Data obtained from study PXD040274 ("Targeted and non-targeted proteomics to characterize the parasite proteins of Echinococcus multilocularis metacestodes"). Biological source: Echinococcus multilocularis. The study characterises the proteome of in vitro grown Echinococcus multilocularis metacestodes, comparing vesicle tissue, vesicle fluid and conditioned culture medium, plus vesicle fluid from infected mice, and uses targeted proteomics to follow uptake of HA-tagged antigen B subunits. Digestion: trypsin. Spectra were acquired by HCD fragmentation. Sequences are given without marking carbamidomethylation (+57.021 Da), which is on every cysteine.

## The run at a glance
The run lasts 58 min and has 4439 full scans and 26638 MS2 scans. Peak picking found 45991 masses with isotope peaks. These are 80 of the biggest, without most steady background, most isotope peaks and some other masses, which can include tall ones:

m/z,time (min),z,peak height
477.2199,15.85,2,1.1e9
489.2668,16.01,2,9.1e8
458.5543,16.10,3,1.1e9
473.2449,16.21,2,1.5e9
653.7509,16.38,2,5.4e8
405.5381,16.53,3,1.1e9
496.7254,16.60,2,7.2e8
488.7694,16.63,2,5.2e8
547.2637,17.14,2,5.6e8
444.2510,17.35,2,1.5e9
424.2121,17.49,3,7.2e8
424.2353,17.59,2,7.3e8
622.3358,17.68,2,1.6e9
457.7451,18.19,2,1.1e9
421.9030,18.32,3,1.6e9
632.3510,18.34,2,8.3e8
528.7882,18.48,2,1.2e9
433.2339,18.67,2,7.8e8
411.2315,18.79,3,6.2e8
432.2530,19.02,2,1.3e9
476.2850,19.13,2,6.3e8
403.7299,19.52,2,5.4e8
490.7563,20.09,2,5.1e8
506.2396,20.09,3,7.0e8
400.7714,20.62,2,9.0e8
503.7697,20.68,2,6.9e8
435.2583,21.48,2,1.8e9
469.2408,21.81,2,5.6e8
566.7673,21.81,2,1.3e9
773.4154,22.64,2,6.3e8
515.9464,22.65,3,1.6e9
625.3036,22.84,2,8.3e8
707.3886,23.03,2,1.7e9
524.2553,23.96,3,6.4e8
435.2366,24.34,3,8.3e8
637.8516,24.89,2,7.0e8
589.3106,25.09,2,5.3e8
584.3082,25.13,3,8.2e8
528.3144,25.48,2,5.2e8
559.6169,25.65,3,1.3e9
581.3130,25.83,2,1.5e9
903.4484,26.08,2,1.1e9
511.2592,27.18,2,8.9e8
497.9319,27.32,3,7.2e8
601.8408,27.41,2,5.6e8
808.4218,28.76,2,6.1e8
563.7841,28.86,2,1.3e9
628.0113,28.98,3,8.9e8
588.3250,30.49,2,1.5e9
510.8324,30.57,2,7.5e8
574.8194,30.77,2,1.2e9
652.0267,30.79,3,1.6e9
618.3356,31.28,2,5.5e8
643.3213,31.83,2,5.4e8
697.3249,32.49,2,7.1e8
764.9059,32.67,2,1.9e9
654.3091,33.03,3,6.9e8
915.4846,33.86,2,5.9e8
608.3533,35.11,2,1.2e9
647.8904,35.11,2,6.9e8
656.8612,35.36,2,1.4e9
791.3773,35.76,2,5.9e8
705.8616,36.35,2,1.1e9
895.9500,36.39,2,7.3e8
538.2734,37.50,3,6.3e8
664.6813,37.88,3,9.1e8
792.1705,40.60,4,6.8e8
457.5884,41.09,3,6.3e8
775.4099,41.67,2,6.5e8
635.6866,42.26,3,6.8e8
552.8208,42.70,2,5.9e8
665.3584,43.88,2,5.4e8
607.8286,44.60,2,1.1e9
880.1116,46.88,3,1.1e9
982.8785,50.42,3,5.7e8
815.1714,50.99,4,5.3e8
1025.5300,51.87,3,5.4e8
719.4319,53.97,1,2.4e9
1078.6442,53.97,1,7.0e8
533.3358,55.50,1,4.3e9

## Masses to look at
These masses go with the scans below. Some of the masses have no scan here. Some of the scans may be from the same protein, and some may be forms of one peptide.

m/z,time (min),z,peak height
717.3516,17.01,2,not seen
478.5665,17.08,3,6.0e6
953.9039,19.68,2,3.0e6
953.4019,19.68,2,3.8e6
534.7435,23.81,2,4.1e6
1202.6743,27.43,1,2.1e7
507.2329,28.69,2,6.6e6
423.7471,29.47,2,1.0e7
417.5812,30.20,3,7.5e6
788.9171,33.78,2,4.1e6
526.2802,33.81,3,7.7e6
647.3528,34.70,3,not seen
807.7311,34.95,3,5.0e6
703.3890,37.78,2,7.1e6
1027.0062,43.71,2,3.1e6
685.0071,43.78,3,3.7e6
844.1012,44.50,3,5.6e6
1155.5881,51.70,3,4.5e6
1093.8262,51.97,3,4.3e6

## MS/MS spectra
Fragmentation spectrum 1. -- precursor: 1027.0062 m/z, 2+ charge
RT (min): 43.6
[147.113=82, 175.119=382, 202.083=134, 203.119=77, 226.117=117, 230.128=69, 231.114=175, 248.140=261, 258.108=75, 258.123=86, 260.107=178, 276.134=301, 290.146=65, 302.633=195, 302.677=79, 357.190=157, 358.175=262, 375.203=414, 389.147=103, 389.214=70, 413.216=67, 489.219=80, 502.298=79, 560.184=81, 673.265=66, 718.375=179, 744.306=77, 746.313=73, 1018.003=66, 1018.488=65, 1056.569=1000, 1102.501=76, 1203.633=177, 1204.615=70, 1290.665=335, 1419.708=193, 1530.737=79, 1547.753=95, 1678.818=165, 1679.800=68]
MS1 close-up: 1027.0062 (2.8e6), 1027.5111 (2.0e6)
Peak assignments: y1 +R 175.119; y2 +D 290.146; y3 +V 389.214; y4 +I 502.298; y6 +SE 718.375; y9 +PQI 1056.569; y10 +F 1203.633; y11 +S 1290.665; y12 +E 1419.708; y13 +Q 1547.753; y14 +M 1678.818; b2 +QF 276.134; b3 +V 375.203; y13-NH3 1530.737; b2-H2O 258.123; b3-H2O 357.190; b3-NH3 358.175; b4-NH3 489.219; b6-NH3 746.313; a2 248.140; p-H2O^2 1018.003; p-NH3^2 1018.488; internal PQ 226.117; internal QE 258.108; internal MQ 260.107; internal MQE 389.147
Likeliest peptide: QFVMQESFPQISEIVDR (0.99)

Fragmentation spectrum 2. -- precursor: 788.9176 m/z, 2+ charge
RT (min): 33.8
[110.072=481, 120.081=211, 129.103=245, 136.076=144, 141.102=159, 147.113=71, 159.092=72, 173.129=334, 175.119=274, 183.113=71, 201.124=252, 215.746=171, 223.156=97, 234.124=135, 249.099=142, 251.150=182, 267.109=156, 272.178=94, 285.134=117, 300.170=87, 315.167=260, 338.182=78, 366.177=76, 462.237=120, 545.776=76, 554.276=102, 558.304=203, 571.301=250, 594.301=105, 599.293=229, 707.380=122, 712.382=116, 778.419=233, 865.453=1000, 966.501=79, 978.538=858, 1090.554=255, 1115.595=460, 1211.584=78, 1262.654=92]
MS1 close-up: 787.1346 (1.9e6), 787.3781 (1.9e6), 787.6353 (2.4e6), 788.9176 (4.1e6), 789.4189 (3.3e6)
Peak assignments: y1 +R 175.119; y2 +Y 338.182; y4 +QQ 594.301; y5 +L 707.380; y6 +A 778.419; y7 +S 865.453; y8 +L 978.538; y9 +H 1115.595; y9^2 558.304; y10 +F 1262.654; b2 +SL 201.124; b3 +N 315.167; b4 +F 462.237; b5 +H 599.293; b6 +L 712.382; b2-H2O 183.113; b9-NH3 966.501; a2 173.129; a5 571.301; internal HL-CO 223.156; internal HL 251.150; internal FH 285.134; imm. H 110.072; imm. F 120.081; imm. Y 136.076
Likeliest peptide: SLNFHLSALQQYR (0.99)

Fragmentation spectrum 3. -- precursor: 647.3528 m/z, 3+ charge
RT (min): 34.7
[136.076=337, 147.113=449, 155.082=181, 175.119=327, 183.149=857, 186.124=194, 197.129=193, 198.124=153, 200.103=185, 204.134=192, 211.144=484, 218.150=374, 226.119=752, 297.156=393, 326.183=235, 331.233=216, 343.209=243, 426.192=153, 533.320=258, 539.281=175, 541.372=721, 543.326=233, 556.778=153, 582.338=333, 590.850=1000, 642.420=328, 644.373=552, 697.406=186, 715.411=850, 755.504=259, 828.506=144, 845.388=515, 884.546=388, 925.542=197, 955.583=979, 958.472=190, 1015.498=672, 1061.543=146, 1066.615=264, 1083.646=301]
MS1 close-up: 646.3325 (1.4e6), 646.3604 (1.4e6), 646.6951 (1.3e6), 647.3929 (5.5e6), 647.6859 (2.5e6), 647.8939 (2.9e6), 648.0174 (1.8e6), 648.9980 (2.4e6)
Peak assignments: y1 +R 175.119; y3 +PA 343.209; y5 +SI 543.326; y6 +T 644.373; y7 +A 715.411; y9 +PI 925.542; b8 845.388; b9 +L 958.472; b10 +G 1015.498; b11^2 +P 556.778; y3-NH3 326.183; y7-H2O 697.406
Likeliest peptide: ASGRPNFDLGPIATSIPAR (0.99)

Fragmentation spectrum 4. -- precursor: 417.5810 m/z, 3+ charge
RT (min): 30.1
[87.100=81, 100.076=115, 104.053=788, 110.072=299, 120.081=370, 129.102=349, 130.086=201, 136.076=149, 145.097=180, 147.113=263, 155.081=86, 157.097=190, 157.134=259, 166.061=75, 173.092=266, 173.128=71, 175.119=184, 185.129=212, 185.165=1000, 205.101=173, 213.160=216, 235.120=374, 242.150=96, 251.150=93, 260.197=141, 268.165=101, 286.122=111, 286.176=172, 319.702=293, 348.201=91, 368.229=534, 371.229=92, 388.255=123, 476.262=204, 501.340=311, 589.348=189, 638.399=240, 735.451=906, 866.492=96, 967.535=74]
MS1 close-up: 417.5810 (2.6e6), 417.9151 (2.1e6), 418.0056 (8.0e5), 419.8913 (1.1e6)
Peak assignments: y1 +K 147.113; y2 +L 260.197; y3 +Q 388.255; y4 +L 501.340; y5 +H 638.399; y5^2 319.702; y6 +P 735.451; y6^2 368.229; y7 +M 866.492; y8 +T 967.535; b2 +VL 213.160; y1-H2O 129.102; y1-NH3 130.086; y3-NH3 371.229; a2 185.165; internal AT-CO 145.097; internal AT-H2O 155.081; internal LA-CO 157.134; internal AT 173.092; internal LA 185.129; internal PH 235.120; internal LQ 242.150; internal HL 251.150; internal LAT-H2O 268.165; internal LAT 286.176; internal PHL 348.201; internal PHLQ 476.262; internal PHLQL 589.348; imm. M 104.053; imm. H 110.072
Likeliest peptide: VLATMPHLQLK (0.99)

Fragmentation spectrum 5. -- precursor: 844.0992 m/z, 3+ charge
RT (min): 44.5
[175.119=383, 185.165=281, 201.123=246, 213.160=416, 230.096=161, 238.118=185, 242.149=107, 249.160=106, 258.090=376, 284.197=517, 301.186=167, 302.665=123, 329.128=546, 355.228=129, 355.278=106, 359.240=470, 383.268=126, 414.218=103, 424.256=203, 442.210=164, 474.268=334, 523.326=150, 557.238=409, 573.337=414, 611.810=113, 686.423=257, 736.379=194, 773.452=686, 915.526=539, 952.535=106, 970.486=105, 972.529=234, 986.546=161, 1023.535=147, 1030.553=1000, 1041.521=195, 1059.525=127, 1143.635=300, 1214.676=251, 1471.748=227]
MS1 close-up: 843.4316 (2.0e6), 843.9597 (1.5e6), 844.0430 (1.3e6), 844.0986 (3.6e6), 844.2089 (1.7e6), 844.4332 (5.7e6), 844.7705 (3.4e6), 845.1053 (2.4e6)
Peak assignments: y1 +R 175.119; y3 +AL 359.240; y4 +D 474.268; y5 +V 573.337; y6 +L 686.423; y7 +S 773.452; y9 +AA 915.526; y10 +D 1030.553; y11 +I 1143.635; y12 +A 1214.676; y14 +PC 1471.748; y14^2 736.379; b2 +VL 213.160; b3 +A 284.197; b4 +V 383.268; b12 1059.525; b6-H2O 523.326; b11-H2O 970.486; b12-H2O 1041.521; a2 185.165; internal SL 201.123; internal PC-CO 230.096; internal AVA 242.149; internal PC 258.090; internal APC 329.128; internal PCAI 442.210; internal PCAID 557.238
Likeliest peptide: VLAVASASSDSAPCAIDAASLVDALR (0.99)

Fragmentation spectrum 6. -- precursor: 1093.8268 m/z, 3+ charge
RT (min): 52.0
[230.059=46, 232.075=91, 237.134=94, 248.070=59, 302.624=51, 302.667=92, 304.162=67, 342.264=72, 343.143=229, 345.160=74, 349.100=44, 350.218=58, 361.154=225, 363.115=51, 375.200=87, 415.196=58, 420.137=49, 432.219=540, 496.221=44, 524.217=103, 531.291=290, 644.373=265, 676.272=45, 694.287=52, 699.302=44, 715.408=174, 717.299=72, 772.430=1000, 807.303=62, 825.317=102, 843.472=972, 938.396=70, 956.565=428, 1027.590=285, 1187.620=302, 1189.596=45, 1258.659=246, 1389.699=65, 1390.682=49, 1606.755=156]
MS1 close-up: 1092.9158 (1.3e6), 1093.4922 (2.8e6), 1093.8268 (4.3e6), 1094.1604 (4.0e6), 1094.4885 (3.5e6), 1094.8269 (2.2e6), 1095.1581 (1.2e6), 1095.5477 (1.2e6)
Peak assignments: y2 +ER 304.162; y3 +A 375.200; y4 +G 432.219; y5 +V 531.291; y6 +L 644.373; y7 +A 715.408; y8 +G 772.430; y9 +A 843.472; y11 +AI 1027.590; y12 +C 1187.620; y13 +A 1258.659; y14 +M 1389.699; y16 +GC 1606.755; b2 +CS 248.070; b3 +I 361.154; b4 +Y 524.217; y4-NH3 415.196; b2-H2O 230.059; b3-H2O 343.143; b6-H2O 694.287; a4 496.221; internal AC 232.075; internal CAI 345.160; internal GCM 349.100; internal CMA 363.115; internal GCMA 420.137
Likeliest peptide: CSIYSTMIGNDTDTIGCMACAIAGALVGAER picked at isotope +1 (0.95)

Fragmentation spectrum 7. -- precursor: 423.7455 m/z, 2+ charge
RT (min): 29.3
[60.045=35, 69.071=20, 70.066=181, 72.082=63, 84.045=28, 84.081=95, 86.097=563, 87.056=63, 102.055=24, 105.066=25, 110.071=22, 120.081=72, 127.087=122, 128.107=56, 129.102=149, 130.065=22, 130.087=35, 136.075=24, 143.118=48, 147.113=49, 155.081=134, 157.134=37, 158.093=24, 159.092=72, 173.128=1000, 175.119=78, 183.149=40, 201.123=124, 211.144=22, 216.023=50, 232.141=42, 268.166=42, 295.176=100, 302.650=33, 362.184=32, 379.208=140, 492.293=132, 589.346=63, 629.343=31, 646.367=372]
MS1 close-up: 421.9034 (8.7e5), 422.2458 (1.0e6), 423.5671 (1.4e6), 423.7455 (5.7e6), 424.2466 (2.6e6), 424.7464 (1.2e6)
Peak assignments: y1 +R 175.119; y2 +G 232.141; y3 +F 379.208; y4 +L 492.293; y5 +P 589.346; y5^2 295.176; y6 +G 646.367; b2 +SI 201.123; y1-NH3 158.093; y3-NH3 362.184; y6-NH3 629.343; a1 60.045; a2 173.128; internal GP-CO 127.087; internal GP 155.081; internal PL-CO 183.149; internal PL 211.144; internal IGP 268.166; imm. P 70.066; imm. L/I 86.097; imm. F 120.081
Likeliest peptide: SIGPLFGR (0.99)

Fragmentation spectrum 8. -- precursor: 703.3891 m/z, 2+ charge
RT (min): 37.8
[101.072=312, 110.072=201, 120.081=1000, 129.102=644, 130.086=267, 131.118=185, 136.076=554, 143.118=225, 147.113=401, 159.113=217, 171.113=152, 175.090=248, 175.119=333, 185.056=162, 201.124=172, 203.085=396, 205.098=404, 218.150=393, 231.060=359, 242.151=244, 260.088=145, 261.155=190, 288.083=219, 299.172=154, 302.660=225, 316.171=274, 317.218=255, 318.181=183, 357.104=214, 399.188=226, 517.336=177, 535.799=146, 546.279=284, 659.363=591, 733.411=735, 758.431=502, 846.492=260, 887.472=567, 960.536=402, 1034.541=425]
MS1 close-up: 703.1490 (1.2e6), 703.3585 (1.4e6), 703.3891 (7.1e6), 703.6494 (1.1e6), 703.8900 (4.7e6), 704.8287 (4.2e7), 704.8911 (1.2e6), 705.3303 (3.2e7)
Peak assignments: y1 +K 147.113; y2 +A 218.150; y3 +V 317.218; y5 +SL 517.336; y7 +SE 733.411; y8 +I 846.492; y9 +N 960.536; b2 +FG 205.098; b3 +L 318.181; y1-H2O 129.102; y1-NH3 130.086; y2-NH3 201.124; y10-H2O^2 535.799; internal GLQ 299.172; imm. Q 101.072; imm. F 120.081
Likeliest peptide: FGLQNISESLVAK (0.99)

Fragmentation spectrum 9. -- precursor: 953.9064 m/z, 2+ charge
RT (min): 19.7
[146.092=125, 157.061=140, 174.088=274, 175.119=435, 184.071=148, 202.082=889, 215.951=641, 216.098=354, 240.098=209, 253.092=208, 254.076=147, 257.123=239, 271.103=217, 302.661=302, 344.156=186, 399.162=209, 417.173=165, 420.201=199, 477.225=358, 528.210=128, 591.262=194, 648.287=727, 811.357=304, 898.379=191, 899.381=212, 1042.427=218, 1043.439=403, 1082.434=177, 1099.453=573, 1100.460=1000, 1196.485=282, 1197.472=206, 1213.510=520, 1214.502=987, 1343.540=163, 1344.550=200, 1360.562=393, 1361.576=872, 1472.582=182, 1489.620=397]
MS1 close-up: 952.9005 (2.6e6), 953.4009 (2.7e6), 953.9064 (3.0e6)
Peak assignments: y1 +R 175.119; y4 +GGM 420.201; y5 +G 477.225; y6 +N 591.262; y7 +G 648.287; y8 +Y 811.357; y9 +S 898.379; y11 +SG 1042.427; y12 +G 1099.453; y13 +N 1213.510; y14 +F 1360.562; b2 +NS 202.082; b4 +SQ 417.173; y12-NH3 1082.434; y13-NH3 1196.485; y14-NH3 1343.540; b2-H2O 184.071; b3-H2O 271.103; b4-H2O 399.162; b5-NH3 528.210; a2 174.088; internal SQ 216.098; internal QQ 257.123; internal SQQ 344.156; y9+i 899.381; y11+i 1043.439; y12+i 1100.460; y14-NH3+i 1344.550; y14+i 1361.576
Likeliest peptide: NSSQQFNGSGSYGNGGGMR picked at isotope +2 (0.95)

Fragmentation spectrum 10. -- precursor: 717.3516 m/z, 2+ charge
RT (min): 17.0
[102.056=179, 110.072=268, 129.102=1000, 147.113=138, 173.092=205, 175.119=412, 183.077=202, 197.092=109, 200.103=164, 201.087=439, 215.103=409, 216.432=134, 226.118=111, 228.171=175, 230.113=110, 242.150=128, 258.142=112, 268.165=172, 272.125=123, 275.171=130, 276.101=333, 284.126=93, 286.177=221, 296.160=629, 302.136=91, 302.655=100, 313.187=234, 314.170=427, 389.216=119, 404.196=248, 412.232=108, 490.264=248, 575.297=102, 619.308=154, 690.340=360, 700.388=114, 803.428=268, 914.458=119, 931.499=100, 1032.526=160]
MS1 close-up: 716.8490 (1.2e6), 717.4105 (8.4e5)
Peak assignments: y1 +K 147.113; y2 +Q 275.171; y3 +H 412.232; y4 +Y 575.297; b2 +AQ 200.103; y1-H2O 129.102; y2-NH3 258.142; b2-NH3 183.077; b3-NH3 284.126; imm. E 102.056; imm. H 110.072
Likeliest peptide: AQTENAMIYHQK (0.90)

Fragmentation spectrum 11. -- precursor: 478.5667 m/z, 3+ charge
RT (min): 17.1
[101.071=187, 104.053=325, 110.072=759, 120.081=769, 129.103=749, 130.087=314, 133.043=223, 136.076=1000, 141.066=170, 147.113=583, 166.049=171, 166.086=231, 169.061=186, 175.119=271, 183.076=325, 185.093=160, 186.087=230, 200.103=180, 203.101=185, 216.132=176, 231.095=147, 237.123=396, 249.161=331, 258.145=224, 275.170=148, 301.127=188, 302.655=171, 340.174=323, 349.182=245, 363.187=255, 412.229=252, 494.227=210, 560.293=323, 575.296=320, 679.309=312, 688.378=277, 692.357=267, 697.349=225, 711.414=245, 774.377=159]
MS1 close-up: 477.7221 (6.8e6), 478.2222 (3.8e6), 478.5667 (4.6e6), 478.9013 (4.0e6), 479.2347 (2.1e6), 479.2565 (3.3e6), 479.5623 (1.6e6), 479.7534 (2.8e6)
Same neutral mass as scan 10, at another charge and at about the same time. Recurring here: scan 10's b2, y1, y2, y3 and y4.
Peak assignments: y1 +K 147.113; y2 +Q 275.170; y3 +H 412.229; y4 +Y 575.296; y5 +I 688.378; b2 +AQ 200.103; y1-H2O 129.103; y1-NH3 130.087; y2-NH3 258.145; b2-NH3 183.076; imm. Q 101.071; imm. M 104.053; imm. H 110.072; imm. Y 136.076
Likeliest peptide: AQTENAMIYHQK (0.99)

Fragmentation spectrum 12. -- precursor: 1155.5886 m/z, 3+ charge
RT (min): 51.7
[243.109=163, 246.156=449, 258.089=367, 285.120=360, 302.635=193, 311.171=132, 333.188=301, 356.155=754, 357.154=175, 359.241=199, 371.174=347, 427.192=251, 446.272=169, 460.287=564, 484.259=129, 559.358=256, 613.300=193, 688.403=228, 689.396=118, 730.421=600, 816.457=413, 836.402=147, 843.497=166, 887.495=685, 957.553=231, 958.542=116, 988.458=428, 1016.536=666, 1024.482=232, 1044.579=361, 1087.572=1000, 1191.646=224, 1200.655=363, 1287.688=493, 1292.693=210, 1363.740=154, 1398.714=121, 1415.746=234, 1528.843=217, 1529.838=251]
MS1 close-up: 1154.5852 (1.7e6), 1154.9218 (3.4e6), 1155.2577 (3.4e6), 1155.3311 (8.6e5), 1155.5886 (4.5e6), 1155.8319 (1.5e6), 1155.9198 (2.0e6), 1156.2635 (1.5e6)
Peak assignments: y2 +AR 246.156; y3 +I 359.241; y4 +T 460.287; y5 +V 559.358; y6 +E 688.403; y7 +Q 816.457; y8 +A 887.495; y9 +E 1016.536; y10 +A 1087.572; y11 +L 1200.655; y12 +S 1287.688; y13 +Q 1415.746; y14 +L 1528.843; b10 988.458; b16^2 836.402; y13-NH3 1398.714; internal PC 258.089; internal PCI 371.174; internal PCIL 484.259; internal PCILE 613.300; y14+i 1529.838
Likeliest peptide: GKVESGSDLDPCILEAYVLQSLAEAQEVTIAR picked at isotope +3 (0.90)

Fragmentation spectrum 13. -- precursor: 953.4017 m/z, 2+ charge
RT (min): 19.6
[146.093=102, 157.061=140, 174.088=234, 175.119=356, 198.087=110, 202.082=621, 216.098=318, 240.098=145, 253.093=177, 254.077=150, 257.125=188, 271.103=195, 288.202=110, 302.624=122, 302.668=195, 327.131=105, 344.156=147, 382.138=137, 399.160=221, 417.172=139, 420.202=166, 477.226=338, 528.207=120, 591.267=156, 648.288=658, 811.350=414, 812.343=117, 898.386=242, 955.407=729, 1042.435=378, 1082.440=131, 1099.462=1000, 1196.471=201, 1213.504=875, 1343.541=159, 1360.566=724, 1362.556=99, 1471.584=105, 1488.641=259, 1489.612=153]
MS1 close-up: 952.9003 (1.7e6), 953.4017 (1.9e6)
Peak assignments: y1 +R 175.119; y4 +GGM 420.202; y5 +G 477.226; y6 +N 591.267; y7 +G 648.288; y8 +Y 811.350; y9 +S 898.386; y10 +G 955.407; y11 +S 1042.435; y12 +G 1099.462; y13 +N 1213.504; y14 +F 1360.566; y15 +Q 1488.641; b2 +NS 202.082; b4 +SQ 417.172; y12-NH3 1082.440; y13-NH3 1196.471; y14-NH3 1343.541; b3-H2O 271.103; b4-H2O 399.160; b5-NH3 528.207; a2 174.088; internal SQ-H2O 198.087; internal SQ 216.098; internal QQ 257.125; internal SQQ 344.156
Likeliest peptide: NSSQQFNGSGSYGNGGGMR picked at isotope +1 (0.99)

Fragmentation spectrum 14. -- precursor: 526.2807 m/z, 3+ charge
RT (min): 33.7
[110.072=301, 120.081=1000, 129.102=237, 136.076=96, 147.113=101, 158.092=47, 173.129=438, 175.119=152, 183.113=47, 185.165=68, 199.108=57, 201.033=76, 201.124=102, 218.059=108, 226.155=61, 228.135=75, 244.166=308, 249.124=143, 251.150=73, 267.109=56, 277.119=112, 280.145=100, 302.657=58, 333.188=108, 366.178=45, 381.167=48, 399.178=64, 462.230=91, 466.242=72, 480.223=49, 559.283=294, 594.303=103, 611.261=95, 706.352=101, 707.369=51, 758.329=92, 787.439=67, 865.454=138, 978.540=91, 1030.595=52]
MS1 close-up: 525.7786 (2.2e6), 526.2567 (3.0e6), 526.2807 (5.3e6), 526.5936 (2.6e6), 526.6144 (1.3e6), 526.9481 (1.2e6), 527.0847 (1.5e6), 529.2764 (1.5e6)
Same neutral mass as scan 2, in a different charge state and at about the same time. Shared peaks include that scan's b2, y1, y4, y7 and y8.
Peak assignments: y1 +R 175.119; y3 +QY 466.242; y4 +Q 594.303; y7 +SAL 865.454; y8 +L 978.540; b2 +SL 201.124; y1-NH3 158.092; b2-H2O 183.113; a2 173.129; internal LN 228.135; internal HL 251.150; internal NFH 399.178; imm. H 110.072; imm. F 120.081; imm. Y 136.076
Likeliest peptide: SLNFHLSALQQYR (0.99)
Probably mixed in: EHVNMFIFPEGTR [z=3] - b2 267.109; y3 333.188; b3 366.178; y4 462.230; b4 480.223; y5 559.283; b5 611.261; y6 706.352; b6 758.329

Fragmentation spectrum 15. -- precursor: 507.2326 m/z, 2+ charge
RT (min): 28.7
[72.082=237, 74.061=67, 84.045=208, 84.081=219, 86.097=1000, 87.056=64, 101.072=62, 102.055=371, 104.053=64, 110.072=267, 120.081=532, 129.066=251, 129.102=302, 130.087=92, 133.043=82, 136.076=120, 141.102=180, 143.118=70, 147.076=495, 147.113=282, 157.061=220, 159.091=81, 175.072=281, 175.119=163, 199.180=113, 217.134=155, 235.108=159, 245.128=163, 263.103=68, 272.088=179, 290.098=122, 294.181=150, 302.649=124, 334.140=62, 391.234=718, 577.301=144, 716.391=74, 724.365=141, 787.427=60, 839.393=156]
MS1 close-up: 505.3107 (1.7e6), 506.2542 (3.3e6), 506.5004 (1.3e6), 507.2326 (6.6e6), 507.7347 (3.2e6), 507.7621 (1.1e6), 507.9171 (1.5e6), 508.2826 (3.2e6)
Peak assignments: y1 +K 147.113; y2 +F 294.181; y3 +P 391.234; y5 +AD 577.301; y6 +F 724.365; y7 +D 839.393; b2 +SS 175.072; b3 +D 290.098; y1-H2O 129.102; y1-NH3 130.087; b2-H2O 157.061; b3-H2O 272.088; a2 147.076; internal PF-CO 217.134; internal DF-CO 235.108; internal PF 245.128; internal DF 263.103; internal DFA 334.140; imm. K-NH3 84.081; imm. F 120.081
Likeliest peptide: SSDFADPFK (0.99)

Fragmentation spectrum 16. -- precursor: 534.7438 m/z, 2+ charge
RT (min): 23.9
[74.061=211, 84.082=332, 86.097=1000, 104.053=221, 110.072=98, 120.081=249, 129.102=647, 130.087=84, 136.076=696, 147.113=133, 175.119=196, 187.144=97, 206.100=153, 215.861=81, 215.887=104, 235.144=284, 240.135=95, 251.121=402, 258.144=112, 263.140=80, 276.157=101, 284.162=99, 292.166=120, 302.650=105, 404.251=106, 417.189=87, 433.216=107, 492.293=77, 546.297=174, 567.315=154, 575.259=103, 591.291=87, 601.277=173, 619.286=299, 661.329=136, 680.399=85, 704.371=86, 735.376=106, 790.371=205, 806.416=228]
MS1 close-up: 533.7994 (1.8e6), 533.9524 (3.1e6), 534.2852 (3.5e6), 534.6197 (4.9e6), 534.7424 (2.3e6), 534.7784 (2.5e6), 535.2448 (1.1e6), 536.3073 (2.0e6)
Peak assignments: y1 +R 175.119; y4 +GNS 433.216; y5 +L 546.297; y6 +D 661.329; y7 +E 790.371; a2 251.121; imm. L/I 86.097; imm. M 104.053; imm. F 120.081
Likeliest peptide: MFEDLGNSR (0.99)
Probably mixed in: RMETTLSTLYKEK [z=3] - y1 147.113; y2 276.157; y3 404.251; b3 417.189; y4 567.315; b5 619.286; y5 680.399

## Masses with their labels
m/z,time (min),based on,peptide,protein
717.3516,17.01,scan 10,AQTENAMIYHQK,BRO1 domain containing protein BROX (A0A068Y483)
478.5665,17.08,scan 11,AQTENAMIYHQK,BRO1 domain containing protein BROX (A0A068Y483)
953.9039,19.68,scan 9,NSSQQFNGSGSYGNGGGMR picked at isotope +2,ADP-ribosylhydrolase ARH3 (A0A068Y1A1)
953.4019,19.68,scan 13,NSSQQFNGSGSYGNGGGMR picked at isotope +1,ADP-ribosylhydrolase ARH3 (A0A068Y1A1)
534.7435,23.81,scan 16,MFEDLGNSR,BRO1 domain containing protein BROX (A0A068Y483)
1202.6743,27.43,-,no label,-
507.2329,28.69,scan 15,SSDFADPFK,ADP-ribosylhydrolase ARH3 (A0A068Y1A1)
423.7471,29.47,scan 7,SIGPLFGR,ADP-ribosylhydrolase ARH3 (A0A068Y1A1)
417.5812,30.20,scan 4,VLATMPHLQLK,BRO1 domain containing protein BROX (A0A068Y483)
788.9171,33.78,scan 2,SLNFHLSALQQYR,ADP-ribosylhydrolase ARH3 (A0A068Y1A1)
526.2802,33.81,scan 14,SLNFHLSALQQYR,ADP-ribosylhydrolase ARH3 (A0A068Y1A1)
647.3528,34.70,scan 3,ASGRPNFDLGPIATSIPAR,BRO1 domain containing protein BROX (A0A068Y483)
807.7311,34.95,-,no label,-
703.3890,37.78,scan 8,FGLQNISESLVAK,BRO1 domain containing protein BROX (A0A068Y483)
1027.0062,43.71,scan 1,QFVMQESFPQISEIVDR,ADP-ribosylhydrolase ARH3 (A0A068Y1A1)
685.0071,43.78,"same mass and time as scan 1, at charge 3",QFVMQESFPQISEIVDR,ADP-ribosylhydrolase ARH3 (A0A068Y1A1)
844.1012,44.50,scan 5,VLAVASASSDSAPCAIDAASLVDALR,ADP-ribosylhydrolase ARH3 (A0A068Y1A1)
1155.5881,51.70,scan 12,GKVESGSDLDPCILEAYVLQSLAEAQEVTIAR picked at isotope +3,BRO1 domain containing protein BROX (A0A068Y483)
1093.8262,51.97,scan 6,CSIYSTMIGNDTDTIGCMACAIAGALVGAER picked at isotope +1,ADP-ribosylhydrolase ARH3 (A0A068Y1A1)

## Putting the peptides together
- Scans 1, 2, 5, 6, 7, 9, 13, 14 and 15: 7 peptides of ADP-ribosylhydrolase ARH3 (EmuJ_001181500, A0A068Y1A1). These scans cover residues 96-103, 106-133, 180-205, 221-233, 241-257 and 294-324 of its 383 residues.
- Scans 3, 4, 8, 10, 11, 12 and 16: 6 peptides of BRO1 domain containing protein BROX (EmuJ_000524700, A0A068Y483). These scans cover residues 12-30, 46-54, 206-237, 264-276 and 355-377 of its 454 residues.